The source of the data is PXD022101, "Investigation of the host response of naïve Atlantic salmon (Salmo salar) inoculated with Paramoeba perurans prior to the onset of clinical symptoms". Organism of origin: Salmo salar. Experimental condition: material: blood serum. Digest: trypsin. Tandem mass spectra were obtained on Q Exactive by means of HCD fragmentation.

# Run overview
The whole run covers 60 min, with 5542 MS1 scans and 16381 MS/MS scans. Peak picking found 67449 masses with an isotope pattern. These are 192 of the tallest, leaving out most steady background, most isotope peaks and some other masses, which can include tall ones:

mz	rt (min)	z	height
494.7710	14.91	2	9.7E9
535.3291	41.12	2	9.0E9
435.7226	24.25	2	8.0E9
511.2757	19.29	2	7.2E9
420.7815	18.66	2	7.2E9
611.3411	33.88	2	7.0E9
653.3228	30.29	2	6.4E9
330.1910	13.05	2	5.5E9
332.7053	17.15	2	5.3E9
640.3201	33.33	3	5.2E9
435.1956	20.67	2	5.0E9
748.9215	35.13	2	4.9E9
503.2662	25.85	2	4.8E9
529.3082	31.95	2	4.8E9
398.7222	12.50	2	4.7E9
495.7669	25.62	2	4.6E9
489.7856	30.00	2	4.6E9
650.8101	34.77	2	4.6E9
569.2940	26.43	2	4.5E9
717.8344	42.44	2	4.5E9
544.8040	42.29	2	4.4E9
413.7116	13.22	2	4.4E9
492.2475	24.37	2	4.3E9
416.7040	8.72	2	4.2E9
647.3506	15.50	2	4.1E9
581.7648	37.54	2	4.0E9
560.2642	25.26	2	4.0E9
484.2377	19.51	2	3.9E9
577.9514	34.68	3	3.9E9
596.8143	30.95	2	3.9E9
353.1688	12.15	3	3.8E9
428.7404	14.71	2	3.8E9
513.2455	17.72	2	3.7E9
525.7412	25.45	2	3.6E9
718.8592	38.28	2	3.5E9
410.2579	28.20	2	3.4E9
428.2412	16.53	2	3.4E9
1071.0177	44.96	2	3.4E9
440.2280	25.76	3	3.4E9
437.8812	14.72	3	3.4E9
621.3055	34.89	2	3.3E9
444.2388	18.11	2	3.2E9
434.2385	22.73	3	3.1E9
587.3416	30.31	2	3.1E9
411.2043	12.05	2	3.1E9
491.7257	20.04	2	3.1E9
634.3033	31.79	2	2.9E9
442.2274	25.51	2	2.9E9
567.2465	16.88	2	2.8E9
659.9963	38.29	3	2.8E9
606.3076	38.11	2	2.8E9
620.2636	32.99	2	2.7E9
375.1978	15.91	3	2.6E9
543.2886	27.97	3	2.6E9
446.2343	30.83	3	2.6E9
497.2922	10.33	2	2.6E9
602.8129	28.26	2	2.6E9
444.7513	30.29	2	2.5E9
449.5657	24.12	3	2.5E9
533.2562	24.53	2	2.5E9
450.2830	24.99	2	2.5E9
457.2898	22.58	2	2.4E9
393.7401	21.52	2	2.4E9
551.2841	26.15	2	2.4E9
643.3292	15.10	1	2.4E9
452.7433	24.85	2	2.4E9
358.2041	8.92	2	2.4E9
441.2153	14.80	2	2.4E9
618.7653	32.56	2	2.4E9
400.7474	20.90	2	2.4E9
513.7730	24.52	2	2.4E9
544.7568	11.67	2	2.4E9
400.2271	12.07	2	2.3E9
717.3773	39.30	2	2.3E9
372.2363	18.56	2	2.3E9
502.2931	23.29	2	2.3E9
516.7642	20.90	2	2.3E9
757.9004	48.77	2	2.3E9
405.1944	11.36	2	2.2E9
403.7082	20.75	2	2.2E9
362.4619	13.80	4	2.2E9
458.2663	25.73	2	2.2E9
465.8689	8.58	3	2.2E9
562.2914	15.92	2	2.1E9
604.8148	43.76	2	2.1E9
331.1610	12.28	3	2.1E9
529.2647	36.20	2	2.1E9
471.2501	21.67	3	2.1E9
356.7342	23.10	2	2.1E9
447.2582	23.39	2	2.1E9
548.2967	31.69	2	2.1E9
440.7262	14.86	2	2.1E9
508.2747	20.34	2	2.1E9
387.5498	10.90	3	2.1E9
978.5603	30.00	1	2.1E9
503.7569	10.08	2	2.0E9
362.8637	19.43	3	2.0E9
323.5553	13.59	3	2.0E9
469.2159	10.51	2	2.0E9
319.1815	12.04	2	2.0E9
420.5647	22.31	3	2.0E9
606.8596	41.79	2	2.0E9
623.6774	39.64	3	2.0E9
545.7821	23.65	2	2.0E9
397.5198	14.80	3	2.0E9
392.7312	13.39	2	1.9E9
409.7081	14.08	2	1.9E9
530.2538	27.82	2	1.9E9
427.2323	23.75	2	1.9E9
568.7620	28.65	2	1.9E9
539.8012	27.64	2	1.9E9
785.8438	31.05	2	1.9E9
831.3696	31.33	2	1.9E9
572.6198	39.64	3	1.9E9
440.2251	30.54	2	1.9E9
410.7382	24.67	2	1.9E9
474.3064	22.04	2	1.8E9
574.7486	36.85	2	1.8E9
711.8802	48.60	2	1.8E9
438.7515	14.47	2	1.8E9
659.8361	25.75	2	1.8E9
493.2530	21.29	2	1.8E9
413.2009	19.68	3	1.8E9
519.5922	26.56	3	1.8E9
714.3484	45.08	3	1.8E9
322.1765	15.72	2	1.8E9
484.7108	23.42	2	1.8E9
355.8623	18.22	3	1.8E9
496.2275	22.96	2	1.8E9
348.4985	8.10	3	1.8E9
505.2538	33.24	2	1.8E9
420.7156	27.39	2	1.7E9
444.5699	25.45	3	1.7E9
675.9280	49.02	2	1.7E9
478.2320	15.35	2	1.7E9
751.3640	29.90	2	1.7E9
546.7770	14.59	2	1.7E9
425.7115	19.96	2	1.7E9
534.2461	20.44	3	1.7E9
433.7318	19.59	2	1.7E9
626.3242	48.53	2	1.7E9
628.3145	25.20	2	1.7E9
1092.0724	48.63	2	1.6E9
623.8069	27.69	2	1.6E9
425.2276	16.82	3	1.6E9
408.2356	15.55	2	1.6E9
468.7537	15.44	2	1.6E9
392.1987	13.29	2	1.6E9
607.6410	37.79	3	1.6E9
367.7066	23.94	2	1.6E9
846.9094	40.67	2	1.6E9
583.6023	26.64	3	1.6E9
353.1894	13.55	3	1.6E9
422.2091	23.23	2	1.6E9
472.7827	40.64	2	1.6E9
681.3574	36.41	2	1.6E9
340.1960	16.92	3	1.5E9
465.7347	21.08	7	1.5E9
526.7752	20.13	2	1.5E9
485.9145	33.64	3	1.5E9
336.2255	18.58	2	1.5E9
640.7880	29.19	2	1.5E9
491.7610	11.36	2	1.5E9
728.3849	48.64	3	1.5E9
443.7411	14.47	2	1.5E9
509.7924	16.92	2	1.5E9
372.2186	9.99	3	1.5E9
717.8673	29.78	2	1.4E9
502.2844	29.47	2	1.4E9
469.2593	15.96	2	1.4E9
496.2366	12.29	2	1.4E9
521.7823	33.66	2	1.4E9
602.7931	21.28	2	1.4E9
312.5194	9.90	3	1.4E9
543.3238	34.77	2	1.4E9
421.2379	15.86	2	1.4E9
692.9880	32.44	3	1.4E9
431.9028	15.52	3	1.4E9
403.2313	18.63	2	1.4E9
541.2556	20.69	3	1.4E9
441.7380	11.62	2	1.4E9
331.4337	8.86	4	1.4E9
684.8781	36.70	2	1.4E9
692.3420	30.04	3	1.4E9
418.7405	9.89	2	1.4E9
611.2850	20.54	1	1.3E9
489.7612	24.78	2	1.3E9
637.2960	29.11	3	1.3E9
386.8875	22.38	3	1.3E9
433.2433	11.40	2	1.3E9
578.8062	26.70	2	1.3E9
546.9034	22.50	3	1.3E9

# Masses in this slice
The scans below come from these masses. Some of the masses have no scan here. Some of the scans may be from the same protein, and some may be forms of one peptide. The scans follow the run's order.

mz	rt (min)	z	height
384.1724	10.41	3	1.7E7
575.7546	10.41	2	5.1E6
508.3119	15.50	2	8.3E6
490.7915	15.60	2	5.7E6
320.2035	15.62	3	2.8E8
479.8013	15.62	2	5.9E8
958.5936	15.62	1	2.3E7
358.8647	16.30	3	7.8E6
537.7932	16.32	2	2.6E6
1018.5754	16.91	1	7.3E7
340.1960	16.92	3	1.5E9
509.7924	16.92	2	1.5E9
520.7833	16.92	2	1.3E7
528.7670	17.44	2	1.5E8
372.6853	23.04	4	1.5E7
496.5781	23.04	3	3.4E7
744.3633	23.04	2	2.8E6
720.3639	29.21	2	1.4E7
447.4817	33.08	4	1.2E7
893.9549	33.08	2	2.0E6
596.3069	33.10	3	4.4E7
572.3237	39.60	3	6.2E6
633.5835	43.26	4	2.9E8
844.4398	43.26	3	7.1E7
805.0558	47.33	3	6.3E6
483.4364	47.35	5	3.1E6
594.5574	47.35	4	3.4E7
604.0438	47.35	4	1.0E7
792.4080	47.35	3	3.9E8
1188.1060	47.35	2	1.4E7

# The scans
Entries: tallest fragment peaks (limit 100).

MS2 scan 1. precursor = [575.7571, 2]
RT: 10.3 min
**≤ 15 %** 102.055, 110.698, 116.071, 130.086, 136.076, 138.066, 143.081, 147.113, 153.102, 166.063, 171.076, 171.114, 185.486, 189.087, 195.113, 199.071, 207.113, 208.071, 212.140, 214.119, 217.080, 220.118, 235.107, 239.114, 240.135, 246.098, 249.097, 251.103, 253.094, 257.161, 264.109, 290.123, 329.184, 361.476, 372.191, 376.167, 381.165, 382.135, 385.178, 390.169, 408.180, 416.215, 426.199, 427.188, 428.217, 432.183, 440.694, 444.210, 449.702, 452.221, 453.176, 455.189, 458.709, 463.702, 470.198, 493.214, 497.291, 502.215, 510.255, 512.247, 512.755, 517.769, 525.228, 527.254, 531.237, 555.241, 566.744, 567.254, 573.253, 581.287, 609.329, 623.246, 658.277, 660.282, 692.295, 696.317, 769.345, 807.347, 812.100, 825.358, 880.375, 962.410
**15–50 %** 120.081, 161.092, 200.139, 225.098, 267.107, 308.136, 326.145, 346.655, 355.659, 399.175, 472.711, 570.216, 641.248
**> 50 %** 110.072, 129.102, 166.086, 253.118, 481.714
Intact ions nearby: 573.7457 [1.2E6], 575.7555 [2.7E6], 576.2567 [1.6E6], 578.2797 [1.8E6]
Putative IDs:
1. TSHEDAKESF, probability 99%
Fragment annotation: Imm-H at 110.072, y8(2+) at 481.714, y1 at 166.086, y2 at 253.118, Imm-F at 120.081, int(HE) at 267.107, b3-H2O at 308.136, b5 at 570.216, b6 at 641.248, b3 at 326.145, int(AK) at 200.139, a2 at 161.092, y8-H2O(2+) at 472.711, int(SH) at 225.098, int(HED) at 382.135, b2 at 189.087, y7 at 825.358, b4 at 455.189, int(EDAK) at 444.210, y9(2+) at 525.228, y6 at 696.317, y5 at 581.287, p-H2O(2+) at 566.744, Imm-E at 102.055, y7-H2O at 807.347, y4 at 510.255, int(HE-H2O) at 249.097, y2-H2O at 235.107, int(HE-CO) at 239.114, int(ES-H2O) at 199.071, b7(2+) at 385.178, b9(2+) at 493.214, b8(2+) at 449.702, y8 at 962.410, int(AKES) at 416.215, b8-H2O at 880.375, int(AKE) at 329.184, b8-H2O(2+) at 440.694, b6-H2O at 623.246, int(ES) at 217.080, b7 at 769.345, b7-H2O(2+) at 376.167, b2-H2O at 171.076

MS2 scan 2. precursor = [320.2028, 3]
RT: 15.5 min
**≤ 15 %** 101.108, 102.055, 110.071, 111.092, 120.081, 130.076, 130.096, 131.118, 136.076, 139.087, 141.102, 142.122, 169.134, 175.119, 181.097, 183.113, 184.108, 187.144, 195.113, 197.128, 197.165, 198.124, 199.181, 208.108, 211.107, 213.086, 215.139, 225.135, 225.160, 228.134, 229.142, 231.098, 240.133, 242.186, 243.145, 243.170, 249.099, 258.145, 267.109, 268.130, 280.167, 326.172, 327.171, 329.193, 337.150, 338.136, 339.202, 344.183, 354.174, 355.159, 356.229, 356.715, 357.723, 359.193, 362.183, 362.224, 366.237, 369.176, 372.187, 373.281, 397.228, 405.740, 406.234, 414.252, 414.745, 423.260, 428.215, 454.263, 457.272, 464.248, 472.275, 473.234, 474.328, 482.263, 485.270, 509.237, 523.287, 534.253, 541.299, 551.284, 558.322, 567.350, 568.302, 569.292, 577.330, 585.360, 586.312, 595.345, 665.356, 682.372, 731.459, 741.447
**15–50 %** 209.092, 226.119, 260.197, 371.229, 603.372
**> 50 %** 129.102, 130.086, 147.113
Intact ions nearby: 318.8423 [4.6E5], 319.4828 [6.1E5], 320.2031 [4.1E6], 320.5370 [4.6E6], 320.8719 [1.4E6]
Putative IDs:
1. LNKETLLK, probability 99%
Fragment annotation: y1-H2O at 129.102, y1 at 147.113, y1-NH3 at 130.086, y2 at 260.197, y5 at 603.372, y5-H2O at 585.360, y4 at 474.328, y7-NH3(2+) at 414.745, int(ETL-H2O) at 326.172, int(ETL) at 344.183, int(NK) at 243.145, y3 at 373.281, y3(2+) at 187.144, y6-NH3(2+) at 357.723, y7(2+) at 423.260, int(TL) at 215.139, int(NKE) at 372.187, y6(2+) at 366.237, y2-H2O at 242.186, b5-NH3 at 569.292, int(ET-H2O) at 213.086, int(KE-H2O) at 240.133, int(NKET) at 473.234, y6 at 731.459, Imm-K at 101.108, int(NKE-H2O) at 354.174, y7-H2O(2+) at 414.252, b2 at 228.134, y2-NH3 at 243.170, b6-NH3 at 682.372, b3-NH3 at 339.202, int(KE) at 258.145, Imm-E at 102.055, int(KETL) at 472.275, b3 at 356.229, b2-NH3 at 211.107, b4 at 485.270, int(TL-H2O) at 197.128, int(KET) at 359.193, int(ET) at 231.098

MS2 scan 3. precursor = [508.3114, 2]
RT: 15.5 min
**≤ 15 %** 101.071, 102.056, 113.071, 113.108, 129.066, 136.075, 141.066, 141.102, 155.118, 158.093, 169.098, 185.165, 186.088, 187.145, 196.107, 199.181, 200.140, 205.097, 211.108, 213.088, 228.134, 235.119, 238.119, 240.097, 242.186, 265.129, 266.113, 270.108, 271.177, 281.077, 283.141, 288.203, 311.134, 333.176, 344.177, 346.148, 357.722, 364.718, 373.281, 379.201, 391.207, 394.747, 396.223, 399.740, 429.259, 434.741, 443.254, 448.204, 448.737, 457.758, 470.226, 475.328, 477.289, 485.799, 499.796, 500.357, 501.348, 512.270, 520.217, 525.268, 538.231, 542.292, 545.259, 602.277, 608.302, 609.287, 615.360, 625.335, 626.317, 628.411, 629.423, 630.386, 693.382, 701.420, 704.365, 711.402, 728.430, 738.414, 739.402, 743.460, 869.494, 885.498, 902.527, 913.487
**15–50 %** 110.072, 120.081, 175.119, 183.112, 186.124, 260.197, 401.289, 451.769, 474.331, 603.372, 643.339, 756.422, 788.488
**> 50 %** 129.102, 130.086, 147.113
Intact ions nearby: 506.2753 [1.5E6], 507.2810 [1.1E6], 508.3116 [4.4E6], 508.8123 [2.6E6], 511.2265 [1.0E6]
Compared with scan 2, this peptide measures about 57.02 Da heavier. Recurring here: that scan's b2, y1, y2, y3, y4 and y5. Moved by the same mass, divided by the ion's charge: that scan's b4 to 542.292, y6 to 788.488, y6(2+) to 394.747, y7(2+) to 451.769.
Putative IDs:
1. LNK[Carbamidomethyl]ETLLK, probability 75%
Fragment annotation: y1 at 147.113, y1-H2O at 129.102, y1-NH3 at 130.086, y7(2+) at 451.769, y2 at 260.197, b6 at 756.422, b5 at 643.339, y6 at 788.488, y4 at 474.331, y5 at 603.372, b2-NH3 at 211.108, y7 at 902.527, b2 at 228.134, y6(2+) at 394.747, b5-H2O at 625.335, b6-NH3 at 739.402, b5-NH3 at 626.317, b6-H2O at 738.414, y7-NH3(2+) at 443.254, b4 at 542.292, a2 at 200.140, y2-H2O at 242.186, a6 at 728.430, b3-NH3 at 396.223, y3 at 373.281, p-NH3(2+) at 499.796, y7-NH3 at 885.498, Imm-E at 102.056, b4-NH3 at 525.268

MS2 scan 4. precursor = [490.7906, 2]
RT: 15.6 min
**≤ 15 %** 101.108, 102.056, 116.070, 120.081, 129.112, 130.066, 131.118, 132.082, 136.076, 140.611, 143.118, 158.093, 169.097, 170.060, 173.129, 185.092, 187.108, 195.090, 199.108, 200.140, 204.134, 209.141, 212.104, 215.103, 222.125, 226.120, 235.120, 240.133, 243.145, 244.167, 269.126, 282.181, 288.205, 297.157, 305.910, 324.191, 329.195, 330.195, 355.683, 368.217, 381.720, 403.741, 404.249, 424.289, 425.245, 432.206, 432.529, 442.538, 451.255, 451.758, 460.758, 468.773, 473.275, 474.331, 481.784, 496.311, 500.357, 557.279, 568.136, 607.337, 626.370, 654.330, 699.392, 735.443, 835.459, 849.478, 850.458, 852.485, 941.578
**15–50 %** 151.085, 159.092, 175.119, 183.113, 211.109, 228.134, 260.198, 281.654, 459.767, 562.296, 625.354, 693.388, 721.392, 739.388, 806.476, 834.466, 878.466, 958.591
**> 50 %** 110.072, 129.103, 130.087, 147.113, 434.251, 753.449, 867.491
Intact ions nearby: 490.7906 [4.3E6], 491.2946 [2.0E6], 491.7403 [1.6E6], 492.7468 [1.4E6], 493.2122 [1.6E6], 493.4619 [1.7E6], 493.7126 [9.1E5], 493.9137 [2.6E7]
Relative to scan 2, the neutral mass is about 21.98 Da heavier. Shared peaks include scan 2's b2, y1, y2 and y4. Shifted by that mass, divided by the ion's charge: scan 2's y5 to 625.354, y6 to 753.449, y7(2+) to 434.251.
Putative IDs:
1. LNKETLLK, carrying a sodium ion in place of a proton (+21.982 Da) at an undetermined site, probability 90%
Fragment annotation: y1-H2O at 129.103, y1 at 147.113, y7(2+) at 434.251, y1-NH3 at 130.087, y7 at 867.491, y6 at 753.449, a7 at 806.476, y5 at 625.354, b6 at 721.392, a6 at 693.388, b7 at 834.466, y2 at 260.198, b2 at 228.134, b2-NH3 at 211.109, y7-NH3 at 850.458, p-H2O(2+) at 481.784, y5-H2O at 607.337, y4 at 474.331, y7-H2O at 849.478, a2 at 200.140, y6-H2O at 735.443, y7-H2O(2+) at 425.245, Imm-K at 101.108

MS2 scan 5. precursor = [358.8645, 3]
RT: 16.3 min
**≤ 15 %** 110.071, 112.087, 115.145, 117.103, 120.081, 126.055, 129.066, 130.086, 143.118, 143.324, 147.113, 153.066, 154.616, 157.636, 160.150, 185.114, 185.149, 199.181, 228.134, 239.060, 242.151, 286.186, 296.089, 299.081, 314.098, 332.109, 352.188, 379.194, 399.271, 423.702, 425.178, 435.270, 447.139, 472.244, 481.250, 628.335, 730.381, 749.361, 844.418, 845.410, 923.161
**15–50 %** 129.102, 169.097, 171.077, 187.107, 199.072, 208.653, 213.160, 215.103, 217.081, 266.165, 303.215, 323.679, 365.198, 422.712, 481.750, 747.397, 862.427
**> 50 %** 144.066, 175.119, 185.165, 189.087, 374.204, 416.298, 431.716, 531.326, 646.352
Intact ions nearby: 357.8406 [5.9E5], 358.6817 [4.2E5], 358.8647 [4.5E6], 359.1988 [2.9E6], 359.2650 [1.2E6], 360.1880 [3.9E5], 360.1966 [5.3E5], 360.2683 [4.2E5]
Putative IDs:
1. IVDTDDLKR, probability 99%
Fragment annotation: a2 at 185.165, y1 at 175.119, int(DT-CO) at 189.087, y5 at 646.352, y4 at 531.326, y6(2+) at 374.204, y7(2+) at 431.716, y3 at 416.298, y6 at 747.397, y7 at 862.427, y5(2+) at 323.679, int(VD) at 215.103, y2 at 303.215, int(DT) at 217.081, y7-H2O(2+) at 422.712, y3(2+) at 208.653, int(VD-CO) at 187.107, int(DT-H2O) at 199.072, b2 at 213.160, y6-H2O(2+) at 365.198, y4(2+) at 266.165, int(DTD) at 332.109, y8-H2O(2+) at 472.244, int(DTD-H2O) at 314.098, y7-H2O at 844.418, y2-NH3 at 286.186, y5-H2O at 628.335, int(DTDD) at 447.139, y3-NH3 at 399.271, Imm-R-NH3 at 112.087, y8(2+) at 481.250

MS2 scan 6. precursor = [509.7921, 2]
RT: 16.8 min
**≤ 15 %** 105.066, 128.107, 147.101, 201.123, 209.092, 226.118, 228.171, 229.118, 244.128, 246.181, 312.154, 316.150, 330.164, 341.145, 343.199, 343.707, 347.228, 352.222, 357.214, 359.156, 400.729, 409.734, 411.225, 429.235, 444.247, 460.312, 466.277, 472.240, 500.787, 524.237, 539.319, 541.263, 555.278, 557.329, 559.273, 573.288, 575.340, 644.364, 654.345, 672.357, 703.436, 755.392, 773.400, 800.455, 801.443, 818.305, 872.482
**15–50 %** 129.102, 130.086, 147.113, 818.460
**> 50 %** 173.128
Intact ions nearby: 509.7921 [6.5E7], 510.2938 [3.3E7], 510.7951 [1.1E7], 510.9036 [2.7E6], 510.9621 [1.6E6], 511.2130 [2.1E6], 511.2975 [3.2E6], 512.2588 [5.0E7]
Putative IDs:
1. SIDKDLTVK, probability 99%
Fragment annotation: a2 at 173.128, y7 at 818.460, y1 at 147.113, y1-H2O at 129.102, y1-NH3 at 130.086, b2 at 201.123, y6 at 703.436, y5 at 575.340, y7(2+) at 409.734, y2 at 246.181, int(DK) at 244.128, y4 at 460.312, y3 at 347.228, b5 at 559.273, b6 at 672.357, int(DKD) at 359.156, b6-H2O at 654.345, y8(2+) at 466.277, y7-H2O at 800.455, int(DLT-H2O) at 312.154, b7 at 773.400, b7-H2O at 755.392, int(IDKD) at 472.240, b3 at 316.150, int(ID) at 229.118, y5-H2O at 557.329, y6(2+) at 352.222, int(DLT) at 330.164, p-H2O(2+) at 500.787, int(IDK) at 357.214, b5-H2O at 541.263, y6-NH3(2+) at 343.707, y7-H2O(2+) at 400.729, b4 at 444.247, int(DLTV) at 429.235, a6 at 644.364, y7-NH3 at 801.443, y2-H2O at 228.171

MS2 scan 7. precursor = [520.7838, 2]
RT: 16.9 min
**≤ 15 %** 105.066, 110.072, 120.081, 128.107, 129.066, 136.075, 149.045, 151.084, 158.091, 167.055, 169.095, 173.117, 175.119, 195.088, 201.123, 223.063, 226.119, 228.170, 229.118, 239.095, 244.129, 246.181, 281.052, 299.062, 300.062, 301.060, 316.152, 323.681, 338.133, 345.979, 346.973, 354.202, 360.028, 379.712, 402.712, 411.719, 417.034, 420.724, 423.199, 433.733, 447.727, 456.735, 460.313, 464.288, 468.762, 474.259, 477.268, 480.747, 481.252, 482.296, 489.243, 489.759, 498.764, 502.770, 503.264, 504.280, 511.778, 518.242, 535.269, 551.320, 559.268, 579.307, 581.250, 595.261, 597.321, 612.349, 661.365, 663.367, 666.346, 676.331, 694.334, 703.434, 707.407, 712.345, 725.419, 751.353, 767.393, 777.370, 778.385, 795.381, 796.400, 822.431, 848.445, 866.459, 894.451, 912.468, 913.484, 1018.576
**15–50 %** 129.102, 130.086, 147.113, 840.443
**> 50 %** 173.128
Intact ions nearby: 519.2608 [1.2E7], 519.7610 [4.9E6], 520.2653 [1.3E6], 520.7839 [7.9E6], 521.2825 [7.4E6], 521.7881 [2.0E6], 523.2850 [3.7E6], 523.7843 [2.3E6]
Relative to scan 6, the neutral mass is about 21.98 Da heavier. Shared peaks include scan 6's b2, y1, y2, y4 and y6. Moved by the same mass: that scan's b3 to 338.133, b5 to 581.250, b6 to 694.334, b7 to 795.381, y7 to 840.443.
Putative IDs:
1. SIDKDLTVK plus a sodium ion in place of a proton (+21.982 Da), site not determined, probability 90%
Fragment annotation: a2 at 173.128, y7 at 840.443, y1 at 147.113, y1-NH3 at 130.086, y1-H2O at 129.102, a8 at 866.459, b2 at 201.123, p-H2O(2+) at 511.778, y7-H2O at 822.431, b6 at 694.334, y2 at 246.181, b5 at 581.250, b7 at 795.381, b3 at 338.133, y7(2+) at 420.724, a7 at 767.393, b7-H2O at 777.370, b8 at 894.451, y8(2+) at 477.268, y7-H2O(2+) at 411.719, y4 at 460.313, int(KD) at 244.129, b6-H2O at 676.331, y6 at 703.434, y2-H2O at 228.170, b8(2+) at 447.727, a6 at 666.346, int(DL) at 229.118

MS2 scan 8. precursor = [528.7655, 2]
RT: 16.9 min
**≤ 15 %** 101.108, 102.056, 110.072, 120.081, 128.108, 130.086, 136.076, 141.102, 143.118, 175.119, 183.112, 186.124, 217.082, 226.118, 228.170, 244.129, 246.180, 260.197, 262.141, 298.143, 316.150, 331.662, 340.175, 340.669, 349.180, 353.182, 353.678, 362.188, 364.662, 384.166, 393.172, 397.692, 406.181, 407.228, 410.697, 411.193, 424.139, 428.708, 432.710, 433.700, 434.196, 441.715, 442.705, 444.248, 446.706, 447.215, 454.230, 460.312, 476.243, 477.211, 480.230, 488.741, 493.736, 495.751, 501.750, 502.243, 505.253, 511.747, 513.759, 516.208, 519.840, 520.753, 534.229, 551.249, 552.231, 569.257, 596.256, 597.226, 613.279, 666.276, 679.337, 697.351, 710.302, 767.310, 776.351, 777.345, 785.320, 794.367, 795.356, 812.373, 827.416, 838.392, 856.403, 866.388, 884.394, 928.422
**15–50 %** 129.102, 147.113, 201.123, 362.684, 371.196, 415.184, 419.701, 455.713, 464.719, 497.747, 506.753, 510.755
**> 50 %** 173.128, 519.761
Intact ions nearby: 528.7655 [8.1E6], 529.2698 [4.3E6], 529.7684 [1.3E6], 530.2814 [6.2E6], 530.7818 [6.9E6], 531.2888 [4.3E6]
Relative to scan 6, the neutral mass is about 37.95 Da heavier. Shared peaks include scan 6's b2, b3, b4, y1, y2 and y4. Shifted by that mass, divided by the ion's charge: scan 6's b6 to 710.302, y6(2+) to 371.196, y7 to 856.403, y7(2+) to 428.708.
Putative IDs:
1. SIDKDLTVK + a calcium ion in place of two protons (+37.947 Da) (site open), probability 90%
Fragment annotation: p-H2O(2+) at 519.761, a2 at 173.128, y1-H2O at 129.102, b2 at 201.123, y6(2+) at 371.196, y7-H2O(2+) at 419.701, y1 at 147.113, b8(2+) at 455.713, y6-NH3(2+) at 362.684, y6-H2O(2+) at 362.188, b7(2+) at 406.181, y1-NH3 at 130.086, y7(2+) at 428.708, b2-H2O at 183.112, y7-H2O at 838.392, int(DK) at 244.129, y8-H2O(2+) at 476.243, y4 at 460.312, b8-H2O(2+) at 446.706, y7 at 856.403, Imm-K at 101.108, y2 at 246.180, b3 at 316.150, b6 at 710.302, y2-H2O at 228.170, y5-NH3 at 596.256, b3-H2O at 298.143, b4 at 444.248

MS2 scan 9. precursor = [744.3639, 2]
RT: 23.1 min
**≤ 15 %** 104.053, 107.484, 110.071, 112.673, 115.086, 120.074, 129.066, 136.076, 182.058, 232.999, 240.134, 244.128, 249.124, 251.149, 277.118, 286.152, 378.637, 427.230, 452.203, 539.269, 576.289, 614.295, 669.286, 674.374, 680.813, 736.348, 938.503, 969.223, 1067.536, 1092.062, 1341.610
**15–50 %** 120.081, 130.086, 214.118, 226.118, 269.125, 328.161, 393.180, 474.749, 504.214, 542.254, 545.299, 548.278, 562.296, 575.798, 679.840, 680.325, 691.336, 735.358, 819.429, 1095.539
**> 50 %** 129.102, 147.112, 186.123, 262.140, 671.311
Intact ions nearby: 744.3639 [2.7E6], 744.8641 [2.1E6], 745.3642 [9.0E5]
Putative IDs:
1. ERYIEKFEMDK, probability 99%
Fragment annotation: y1-H2O at 129.102, b10(2+) at 671.311, y2 at 262.140, y1 at 147.112, p-H2O(2+) at 735.358, Imm-F at 120.081, y3 at 393.180, y1-NH3 at 130.086, b5 at 691.336, b2-NH3 at 269.125, b8 at 1095.539, b6 at 819.429, y10(2+) at 679.840, b7-H2O(2+) at 474.749, b8(2+) at 548.278, y4-H2O at 504.214, b4 at 562.296, b8-H2O(2+) at 539.269, Imm-M at 104.053, y5 at 669.286, b2 at 286.152, int(FE-CO) at 249.124, Imm-Y at 136.076, b10 at 1341.610, y2-H2O at 244.128, int(FE) at 277.118

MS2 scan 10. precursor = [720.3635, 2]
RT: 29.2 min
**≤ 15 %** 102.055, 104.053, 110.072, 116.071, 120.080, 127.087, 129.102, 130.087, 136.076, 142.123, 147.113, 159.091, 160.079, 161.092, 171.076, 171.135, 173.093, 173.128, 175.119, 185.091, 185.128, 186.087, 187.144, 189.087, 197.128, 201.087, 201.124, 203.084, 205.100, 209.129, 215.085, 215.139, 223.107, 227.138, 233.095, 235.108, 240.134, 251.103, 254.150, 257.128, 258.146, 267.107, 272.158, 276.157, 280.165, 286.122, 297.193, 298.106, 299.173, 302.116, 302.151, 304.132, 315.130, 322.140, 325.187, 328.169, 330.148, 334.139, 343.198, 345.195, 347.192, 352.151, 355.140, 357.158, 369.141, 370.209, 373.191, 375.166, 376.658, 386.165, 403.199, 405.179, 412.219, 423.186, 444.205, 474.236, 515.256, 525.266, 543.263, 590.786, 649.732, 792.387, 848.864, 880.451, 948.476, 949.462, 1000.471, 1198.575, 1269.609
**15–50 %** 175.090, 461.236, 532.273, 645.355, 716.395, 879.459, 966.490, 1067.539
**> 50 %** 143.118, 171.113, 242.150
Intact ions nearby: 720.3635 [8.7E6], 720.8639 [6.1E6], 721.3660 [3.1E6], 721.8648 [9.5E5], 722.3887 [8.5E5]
Putative IDs:
1. AVAMTSYALANAEK, probability 99%
Fragment annotation: b2 at 171.113, b3 at 242.150, a2 at 143.118, y9 at 966.490, y10 at 1067.539, y7 at 716.395, y5 at 532.273, y4 at 461.236, y6 at 645.355, y8 at 879.459, int(AM-CO) at 175.090, y1 at 147.113, int(AM) at 203.084, int(AMT) at 304.132, Imm-Y at 136.076, y1-H2O at 129.102, y12 at 1269.609, y11 at 1198.575, Imm-M at 104.053, int(AMT-H2O) at 286.122, y1-NH3 at 130.087, int(MT) at 233.095, y2-H2O at 258.146, y2 at 276.157, y3 at 347.192, y4-NH3 at 444.205, int(SYA) at 322.140, int(AN) at 186.087, int(MT-CO) at 205.100, int(NAE) at 315.130, y11-H2O(2+) at 590.786, int(VAMT) at 403.199, int(YA) at 235.108, b5 at 474.236, int(TS) at 189.087, int(ALAN) at 370.209, int(TS-CO) at 161.092, int(TSYA) at 423.186, int(TS-H2O) at 171.076, int(MT-H2O) at 215.085, y10-H2O(2+) at 525.266, int(TSY-H2O) at 334.139, int(AL) at 185.128, int(TSY) at 352.151, int(AE-CO) at 173.093, int(SY-CO) at 223.107, int(LAN) at 299.173, int(ANAE) at 386.165, int(SY) at 251.103, y9-H2O at 948.476, a4 at 345.195, b4 at 373.191, Imm-E at 102.055, int(AE) at 201.087, b6-H2O at 543.263, y9-NH3 at 949.462, int(VAM) at 302.151

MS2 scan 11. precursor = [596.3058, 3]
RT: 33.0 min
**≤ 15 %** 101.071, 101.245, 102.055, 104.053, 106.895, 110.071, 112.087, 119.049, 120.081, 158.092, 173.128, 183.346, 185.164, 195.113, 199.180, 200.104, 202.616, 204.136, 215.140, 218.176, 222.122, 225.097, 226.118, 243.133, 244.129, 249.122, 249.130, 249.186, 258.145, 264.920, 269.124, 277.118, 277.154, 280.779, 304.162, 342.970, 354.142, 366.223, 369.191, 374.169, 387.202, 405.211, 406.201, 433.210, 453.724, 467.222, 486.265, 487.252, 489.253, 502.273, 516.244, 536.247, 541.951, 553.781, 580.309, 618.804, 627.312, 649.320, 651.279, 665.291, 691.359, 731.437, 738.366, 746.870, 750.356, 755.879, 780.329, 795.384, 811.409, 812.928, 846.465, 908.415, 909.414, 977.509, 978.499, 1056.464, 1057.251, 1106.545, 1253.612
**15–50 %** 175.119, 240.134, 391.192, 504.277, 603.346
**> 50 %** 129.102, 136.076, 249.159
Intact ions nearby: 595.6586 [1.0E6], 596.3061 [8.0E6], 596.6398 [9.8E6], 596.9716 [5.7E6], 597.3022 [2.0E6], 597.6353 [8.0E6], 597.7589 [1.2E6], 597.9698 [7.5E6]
Putative IDs:
1. YIEKFEMDKVLSER, probability 99%
Fragment annotation: Imm-Y at 136.076, a2 at 249.159, y4 at 504.277, y5 at 603.346, y1 at 175.119, int(EK-H2O) at 240.134, y3 at 391.192, y12(2+) at 755.879, y10(2+) at 627.312, y11(2+) at 691.359, b2 at 277.154, y6 at 731.437, y12-H2O(2+) at 746.870, y10 at 1253.612, y7 at 846.465, y8 at 977.509, int(FE) at 277.118, Imm-F at 120.081, y13(3+) at 541.951, y9 at 1106.545, int(EKF) at 405.211, int(EK) at 258.145, y6(2+) at 366.223, y4-NH3(2+) at 244.129, y9(2+) at 553.781, int(FE-CO) at 249.122, y2 at 304.162, y1-NH3 at 158.092, y8(2+) at 489.253, int(IE-CO) at 215.140, int(IE) at 243.133, y10-NH3(2+) at 618.804, int(EKF-H2O) at 387.202, Imm-M at 104.053, b8 at 1056.464, Imm-E at 102.055, y3-NH3 at 374.169, Imm-R-NH3 at 112.087, y4-H2O at 486.265, b3 at 406.201, y4-NH3 at 487.252

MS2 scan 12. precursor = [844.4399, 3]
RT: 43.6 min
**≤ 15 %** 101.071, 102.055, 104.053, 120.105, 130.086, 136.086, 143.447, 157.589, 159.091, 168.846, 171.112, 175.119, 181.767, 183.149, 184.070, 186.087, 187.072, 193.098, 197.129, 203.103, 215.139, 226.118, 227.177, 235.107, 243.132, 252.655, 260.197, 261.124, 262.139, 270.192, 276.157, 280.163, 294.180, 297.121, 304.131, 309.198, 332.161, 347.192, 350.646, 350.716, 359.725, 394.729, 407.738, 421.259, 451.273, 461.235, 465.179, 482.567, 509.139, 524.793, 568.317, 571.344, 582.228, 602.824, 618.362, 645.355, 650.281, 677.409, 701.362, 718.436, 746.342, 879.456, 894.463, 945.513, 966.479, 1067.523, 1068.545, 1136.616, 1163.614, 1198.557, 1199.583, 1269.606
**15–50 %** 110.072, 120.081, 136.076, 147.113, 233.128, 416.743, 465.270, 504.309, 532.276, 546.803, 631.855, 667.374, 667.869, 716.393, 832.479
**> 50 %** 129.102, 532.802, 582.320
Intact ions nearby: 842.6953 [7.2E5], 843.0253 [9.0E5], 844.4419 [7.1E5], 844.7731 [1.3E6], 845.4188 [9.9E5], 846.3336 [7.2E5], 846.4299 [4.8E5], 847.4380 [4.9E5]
Against scan 10, this peptide measures about 1091.59 Da heavier. Shared peaks include scan 10's y4, y5, y6, y7, y8, y9, y10 and y12.
Putative IDs:
1. RLPHLTNPYAVAMTSYALANAEK, probability 99%
Fragment annotation: b10(2+) at 582.320, y1-H2O at 129.102, b8(2+) at 465.270, b11(2+) at 631.855, b7(2+) at 416.743, b9(2+) at 546.803, y1 at 147.113, Imm-Y at 136.076, b7 at 832.479, b12(2+) at 667.374, y5 at 532.276, y7 at 716.393, Imm-H at 110.072, int(PY-CO) at 233.128, b4 at 504.309, y9 at 966.479, y4 at 461.235, y6 at 645.355, y10 at 1067.523, int(LT) at 215.139, b7-H2O(2+) at 407.738, y3 at 347.192, y1-NH3 at 130.086, y12 at 1269.606, int(PYA) at 332.161, b4(2+) at 252.655, b3-H2O(2+) at 175.119, b6 at 718.436, b6-H2O(2+) at 350.716, Imm-M at 104.053, int(AV) at 171.112, y8 at 879.456, b2 at 270.192, int(AN) at 186.087, int(PY) at 261.124, b5(2+) at 309.198, y2 at 276.157, int(YA) at 235.107, int(AMT) at 304.131, b6(2+) at 359.725, Imm-E at 102.055, int(LT-H2O) at 197.129

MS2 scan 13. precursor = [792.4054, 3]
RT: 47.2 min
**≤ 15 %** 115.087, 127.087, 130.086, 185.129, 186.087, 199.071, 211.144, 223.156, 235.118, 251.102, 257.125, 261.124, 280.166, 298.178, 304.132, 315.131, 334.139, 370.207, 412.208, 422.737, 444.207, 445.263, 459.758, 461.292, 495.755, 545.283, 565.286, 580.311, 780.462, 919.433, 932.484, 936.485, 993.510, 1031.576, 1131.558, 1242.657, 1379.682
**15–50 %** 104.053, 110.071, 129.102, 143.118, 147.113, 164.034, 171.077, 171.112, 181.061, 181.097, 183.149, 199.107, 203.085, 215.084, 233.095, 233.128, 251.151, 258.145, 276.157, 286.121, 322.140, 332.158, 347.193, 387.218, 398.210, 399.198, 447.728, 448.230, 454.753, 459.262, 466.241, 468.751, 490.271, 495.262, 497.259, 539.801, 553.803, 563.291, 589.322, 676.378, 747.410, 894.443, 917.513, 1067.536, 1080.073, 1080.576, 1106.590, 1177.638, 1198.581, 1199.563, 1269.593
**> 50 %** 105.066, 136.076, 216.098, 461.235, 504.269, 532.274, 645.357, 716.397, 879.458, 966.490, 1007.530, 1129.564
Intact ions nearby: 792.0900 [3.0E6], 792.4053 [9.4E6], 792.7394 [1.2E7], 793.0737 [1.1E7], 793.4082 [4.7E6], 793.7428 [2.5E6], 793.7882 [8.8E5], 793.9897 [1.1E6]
Relative to scan 12, this peptide measures about 156.10 Da lighter. Recurring here: scan 12's y3, y4, y5, y6, y7, y8, y9 and y10. Shifted by that mass, divided by the ion's charge: that scan's b7 to 676.378 (b6 here), b8(2+) to 387.218 (b7(2+) here), b9(2+) to 468.751 (b8(2+) here), b10(2+) to 504.269 (b9(2+) here), b11(2+) to 553.803 (b10(2+) here).
Putative IDs:
1. LPHLTNPYAVAMTSYALANAEK, probability 99%
Fragment annotation: b9(2+) at 504.269, b9 at 1007.530, int(TN) at 216.098, y7 at 716.397, y5 at 532.274, y6 at 645.357, y9 at 966.490, y8 at 879.458, y4 at 461.235, Imm-Y at 136.076, b7(2+) at 387.218, b6 at 676.378, b10(2+) at 553.803, y10 at 1067.536, int(PY-CO) at 233.128, Imm-M at 104.053, b8(2+) at 468.751, int(AV) at 171.112, Imm-H at 110.071, y1 at 147.113, y3 at 347.193, y11 at 1198.581, b11 at 1177.638, b10 at 1106.590, int(PHLTN) at 563.291, y2-H2O at 258.145, b11(2+) at 589.322, int(PYA) at 332.158, int(AMT-H2O) at 286.121, b9-H2O(2+) at 495.262, y2 at 276.157, int(HL) at 251.151, int(AM) at 203.085, y1-H2O at 129.102, a2 at 183.149, int(AV-CO) at 143.118, int(HLTN) at 466.241, int(SYA) at 322.140, int(MT) at 233.095, int(MT-H2O) at 215.084, int(PH) at 235.118, y21(2+) at 1131.558, int(AL) at 185.129, int(AN) at 186.087, int(AMT) at 304.132, int(PY) at 261.124, y1-NH3 at 130.086, b8 at 936.485, y4-NH3 at 444.207, b9-NH3(2+) at 495.755, int(ALAN) at 370.207, int(ANA) at 257.125, int(SY) at 251.102, b2 at 211.144, int(NAE) at 315.131, b11-H2O(2+) at 580.311, int(HL-CO) at 223.156, b4 at 461.292

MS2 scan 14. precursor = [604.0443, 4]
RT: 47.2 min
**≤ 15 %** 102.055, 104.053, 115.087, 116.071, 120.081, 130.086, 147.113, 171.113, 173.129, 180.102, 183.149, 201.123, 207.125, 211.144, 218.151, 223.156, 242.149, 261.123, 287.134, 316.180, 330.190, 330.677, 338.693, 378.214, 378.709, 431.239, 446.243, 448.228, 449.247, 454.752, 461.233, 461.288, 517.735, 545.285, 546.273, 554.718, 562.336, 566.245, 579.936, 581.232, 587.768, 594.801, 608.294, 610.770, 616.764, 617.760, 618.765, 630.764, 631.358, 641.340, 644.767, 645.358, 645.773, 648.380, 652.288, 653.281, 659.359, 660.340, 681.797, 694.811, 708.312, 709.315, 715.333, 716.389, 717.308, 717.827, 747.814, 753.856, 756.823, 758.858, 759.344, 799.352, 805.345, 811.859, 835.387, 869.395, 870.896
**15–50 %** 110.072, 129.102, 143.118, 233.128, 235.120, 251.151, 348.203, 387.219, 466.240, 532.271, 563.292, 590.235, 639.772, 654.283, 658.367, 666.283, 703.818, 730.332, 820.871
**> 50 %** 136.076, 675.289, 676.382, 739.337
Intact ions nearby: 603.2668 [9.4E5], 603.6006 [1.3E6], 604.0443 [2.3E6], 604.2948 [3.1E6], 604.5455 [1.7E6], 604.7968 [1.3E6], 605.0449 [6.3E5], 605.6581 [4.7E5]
Putative IDs: unknown

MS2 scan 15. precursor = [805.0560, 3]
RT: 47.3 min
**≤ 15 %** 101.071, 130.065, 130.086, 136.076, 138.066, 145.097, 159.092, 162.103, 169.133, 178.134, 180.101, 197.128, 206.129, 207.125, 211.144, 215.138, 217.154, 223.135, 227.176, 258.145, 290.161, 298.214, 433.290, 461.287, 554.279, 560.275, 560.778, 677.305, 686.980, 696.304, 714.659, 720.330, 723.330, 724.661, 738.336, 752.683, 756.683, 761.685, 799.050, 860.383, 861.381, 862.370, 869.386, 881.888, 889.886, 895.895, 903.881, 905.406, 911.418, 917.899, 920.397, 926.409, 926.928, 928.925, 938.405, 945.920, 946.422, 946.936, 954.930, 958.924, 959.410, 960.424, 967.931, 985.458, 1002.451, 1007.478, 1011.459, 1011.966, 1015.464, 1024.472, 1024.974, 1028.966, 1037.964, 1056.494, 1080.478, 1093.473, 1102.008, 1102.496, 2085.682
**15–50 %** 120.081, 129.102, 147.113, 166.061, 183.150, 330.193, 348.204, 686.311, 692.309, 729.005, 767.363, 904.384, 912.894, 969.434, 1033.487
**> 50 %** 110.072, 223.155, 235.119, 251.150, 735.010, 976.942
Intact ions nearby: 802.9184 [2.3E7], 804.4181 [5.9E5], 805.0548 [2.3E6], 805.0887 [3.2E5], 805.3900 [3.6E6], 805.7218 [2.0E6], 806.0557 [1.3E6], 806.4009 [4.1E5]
Putative IDs: unidentified

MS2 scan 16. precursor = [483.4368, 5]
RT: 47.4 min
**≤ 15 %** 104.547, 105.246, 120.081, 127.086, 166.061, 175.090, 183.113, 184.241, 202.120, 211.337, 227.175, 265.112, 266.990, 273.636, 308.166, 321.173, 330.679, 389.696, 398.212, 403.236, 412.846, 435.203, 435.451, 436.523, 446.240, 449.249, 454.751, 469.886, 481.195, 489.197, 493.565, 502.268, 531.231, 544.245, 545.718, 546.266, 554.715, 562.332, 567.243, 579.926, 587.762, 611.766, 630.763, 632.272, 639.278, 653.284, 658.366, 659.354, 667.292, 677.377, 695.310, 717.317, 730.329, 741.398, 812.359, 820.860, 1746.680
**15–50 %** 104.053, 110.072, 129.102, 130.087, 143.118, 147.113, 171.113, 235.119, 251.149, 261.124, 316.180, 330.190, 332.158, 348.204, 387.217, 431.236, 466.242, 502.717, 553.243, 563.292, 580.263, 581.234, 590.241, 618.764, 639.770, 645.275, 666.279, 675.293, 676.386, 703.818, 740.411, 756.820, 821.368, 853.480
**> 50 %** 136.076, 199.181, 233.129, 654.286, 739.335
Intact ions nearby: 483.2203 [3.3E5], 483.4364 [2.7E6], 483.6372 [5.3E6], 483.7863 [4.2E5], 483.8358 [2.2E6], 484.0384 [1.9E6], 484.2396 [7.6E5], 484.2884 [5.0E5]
Compared with scan 13, the neutral mass is about 37.95 Da heavier. Shared peaks include scan 13's b6, b7(2+) and y1.
Putative IDs:
1. LPHLTNPYAVAMTSYALANAEK, carrying a calcium ion in place of two protons (+37.947 Da) at an undetermined site, probability 90%
Fragment annotation: Imm-Y at 136.076, y12(2+) at 654.286, y14(2+) at 739.335, y13(2+) at 703.818, y11(2+) at 618.764, int(PHLTN) at 563.292, Imm-H at 110.072, b6 at 676.386, b3 at 348.204, y15(2+) isotope at 821.368, y9(2+) at 502.717, y12-H2O(2+) at 645.275, y10(2+) at 553.243, Imm-M at 104.053, b7(2+) at 387.217, y1-H2O at 129.102, y6-NH3 at 666.279, y1 at 147.113, y1-NH3 at 130.087, int(PYA) at 332.158, b3-H2O at 330.190, int(HLTN) at 466.242, y15(2+) at 820.860, y14-H2O(2+) at 730.329, b6-H2O at 658.366, b6-NH3 at 659.354, y13-NH3(2+) at 695.310, y15-NH3(2+) at 812.359, y10-H2O(2+) at 544.245, int(PHLT) at 449.249, b5 at 562.332, int(PYAVA) at 502.268

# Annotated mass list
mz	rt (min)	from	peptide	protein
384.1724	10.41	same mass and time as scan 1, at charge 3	TSHEDAKESF	Complement C3 (A0A1S3QRL5)
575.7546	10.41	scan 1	TSHEDAKESF	Complement C3 (A0A1S3QRL5)
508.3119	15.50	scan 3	LNK[Carbamidomethyl]ETLLK (uncertain)	Complement C3 (A0A1S3QRL5), if the peptide is right
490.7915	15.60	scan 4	LNKETLLK with a sodium ion in place of a proton (+21.982 Da); the site is not settled	Complement C3 (A0A1S3QRL5)
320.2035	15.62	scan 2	LNKETLLK	Complement C3 (A0A1S3QRL5)
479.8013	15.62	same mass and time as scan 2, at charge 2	LNKETLLK	Complement C3 (A0A1S3QRL5)
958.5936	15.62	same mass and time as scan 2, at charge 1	LNKETLLK	Complement C3 (A0A1S3QRL5)
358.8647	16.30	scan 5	IVDTDDLKR	Complement C3 (A0A1S3QRL5)
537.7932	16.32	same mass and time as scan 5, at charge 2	IVDTDDLKR	Complement C3 (A0A1S3QRL5)
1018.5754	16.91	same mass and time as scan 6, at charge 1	SIDKDLTVK	Complement C3 (A0A1S3QRL5)
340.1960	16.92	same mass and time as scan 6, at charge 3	SIDKDLTVK	Complement C3 (A0A1S3QRL5)
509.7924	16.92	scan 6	SIDKDLTVK	Complement C3 (A0A1S3QRL5)
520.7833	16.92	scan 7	SIDKDLTVK plus a sodium ion in place of a proton (+21.982 Da), site not determined	Complement C3 (A0A1S3QRL5)
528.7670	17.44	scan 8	SIDKDLTVK, carrying a calcium ion in place of two protons (+37.947 Da) at an undetermined site	Complement C3 (A0A1S3QRL5)
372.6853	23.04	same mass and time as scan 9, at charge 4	ERYIEKFEMDK	Complement C3 (A0A1S3QRL5)
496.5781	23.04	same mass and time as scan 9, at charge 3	ERYIEKFEMDK	Complement C3 (A0A1S3QRL5)
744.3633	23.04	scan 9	ERYIEKFEMDK	Complement C3 (A0A1S3QRL5)
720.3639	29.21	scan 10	AVAMTSYALANAEK	Complement C3 (A0A1S3QRL5)
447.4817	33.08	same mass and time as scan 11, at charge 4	YIEKFEMDKVLSER	Complement C3 (A0A1S3QRL5)
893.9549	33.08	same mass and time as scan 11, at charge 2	YIEKFEMDKVLSER	Complement C3 (A0A1S3QRL5)
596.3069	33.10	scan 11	YIEKFEMDKVLSER	Complement C3 (A0A1S3QRL5)
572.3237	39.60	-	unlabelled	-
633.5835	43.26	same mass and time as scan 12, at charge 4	RLPHLTNPYAVAMTSYALANAEK	Complement C3 (A0A1S3QRL5)
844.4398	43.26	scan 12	RLPHLTNPYAVAMTSYALANAEK	Complement C3 (A0A1S3QRL5)
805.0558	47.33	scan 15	unlabelled	-
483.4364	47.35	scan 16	LPHLTNPYAVAMTSYALANAEK, carrying a calcium ion in place of two protons (+37.947 Da) at an undetermined site	Complement C3 (A0A1S3QRL5)
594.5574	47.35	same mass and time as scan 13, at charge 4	LPHLTNPYAVAMTSYALANAEK	Complement C3 (A0A1S3QRL5)
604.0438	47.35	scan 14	unlabelled	-
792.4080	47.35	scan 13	LPHLTNPYAVAMTSYALANAEK	Complement C3 (A0A1S3QRL5)
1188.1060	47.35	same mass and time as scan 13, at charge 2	LPHLTNPYAVAMTSYALANAEK	Complement C3 (A0A1S3QRL5)

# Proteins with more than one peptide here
- Scans 1, 2, 4, 5, 6, 7, 8, 9, 10, 11, 12, 13 and 16: 9 peptides of Complement C3 (LOC106595495, A0A1S3QRL5). These scans cover residues 1180-1210, 1325-1333, 1374-1383, 1412-1420 and 1426-1441 of its 1664 residues. Scan 3 may belong here too.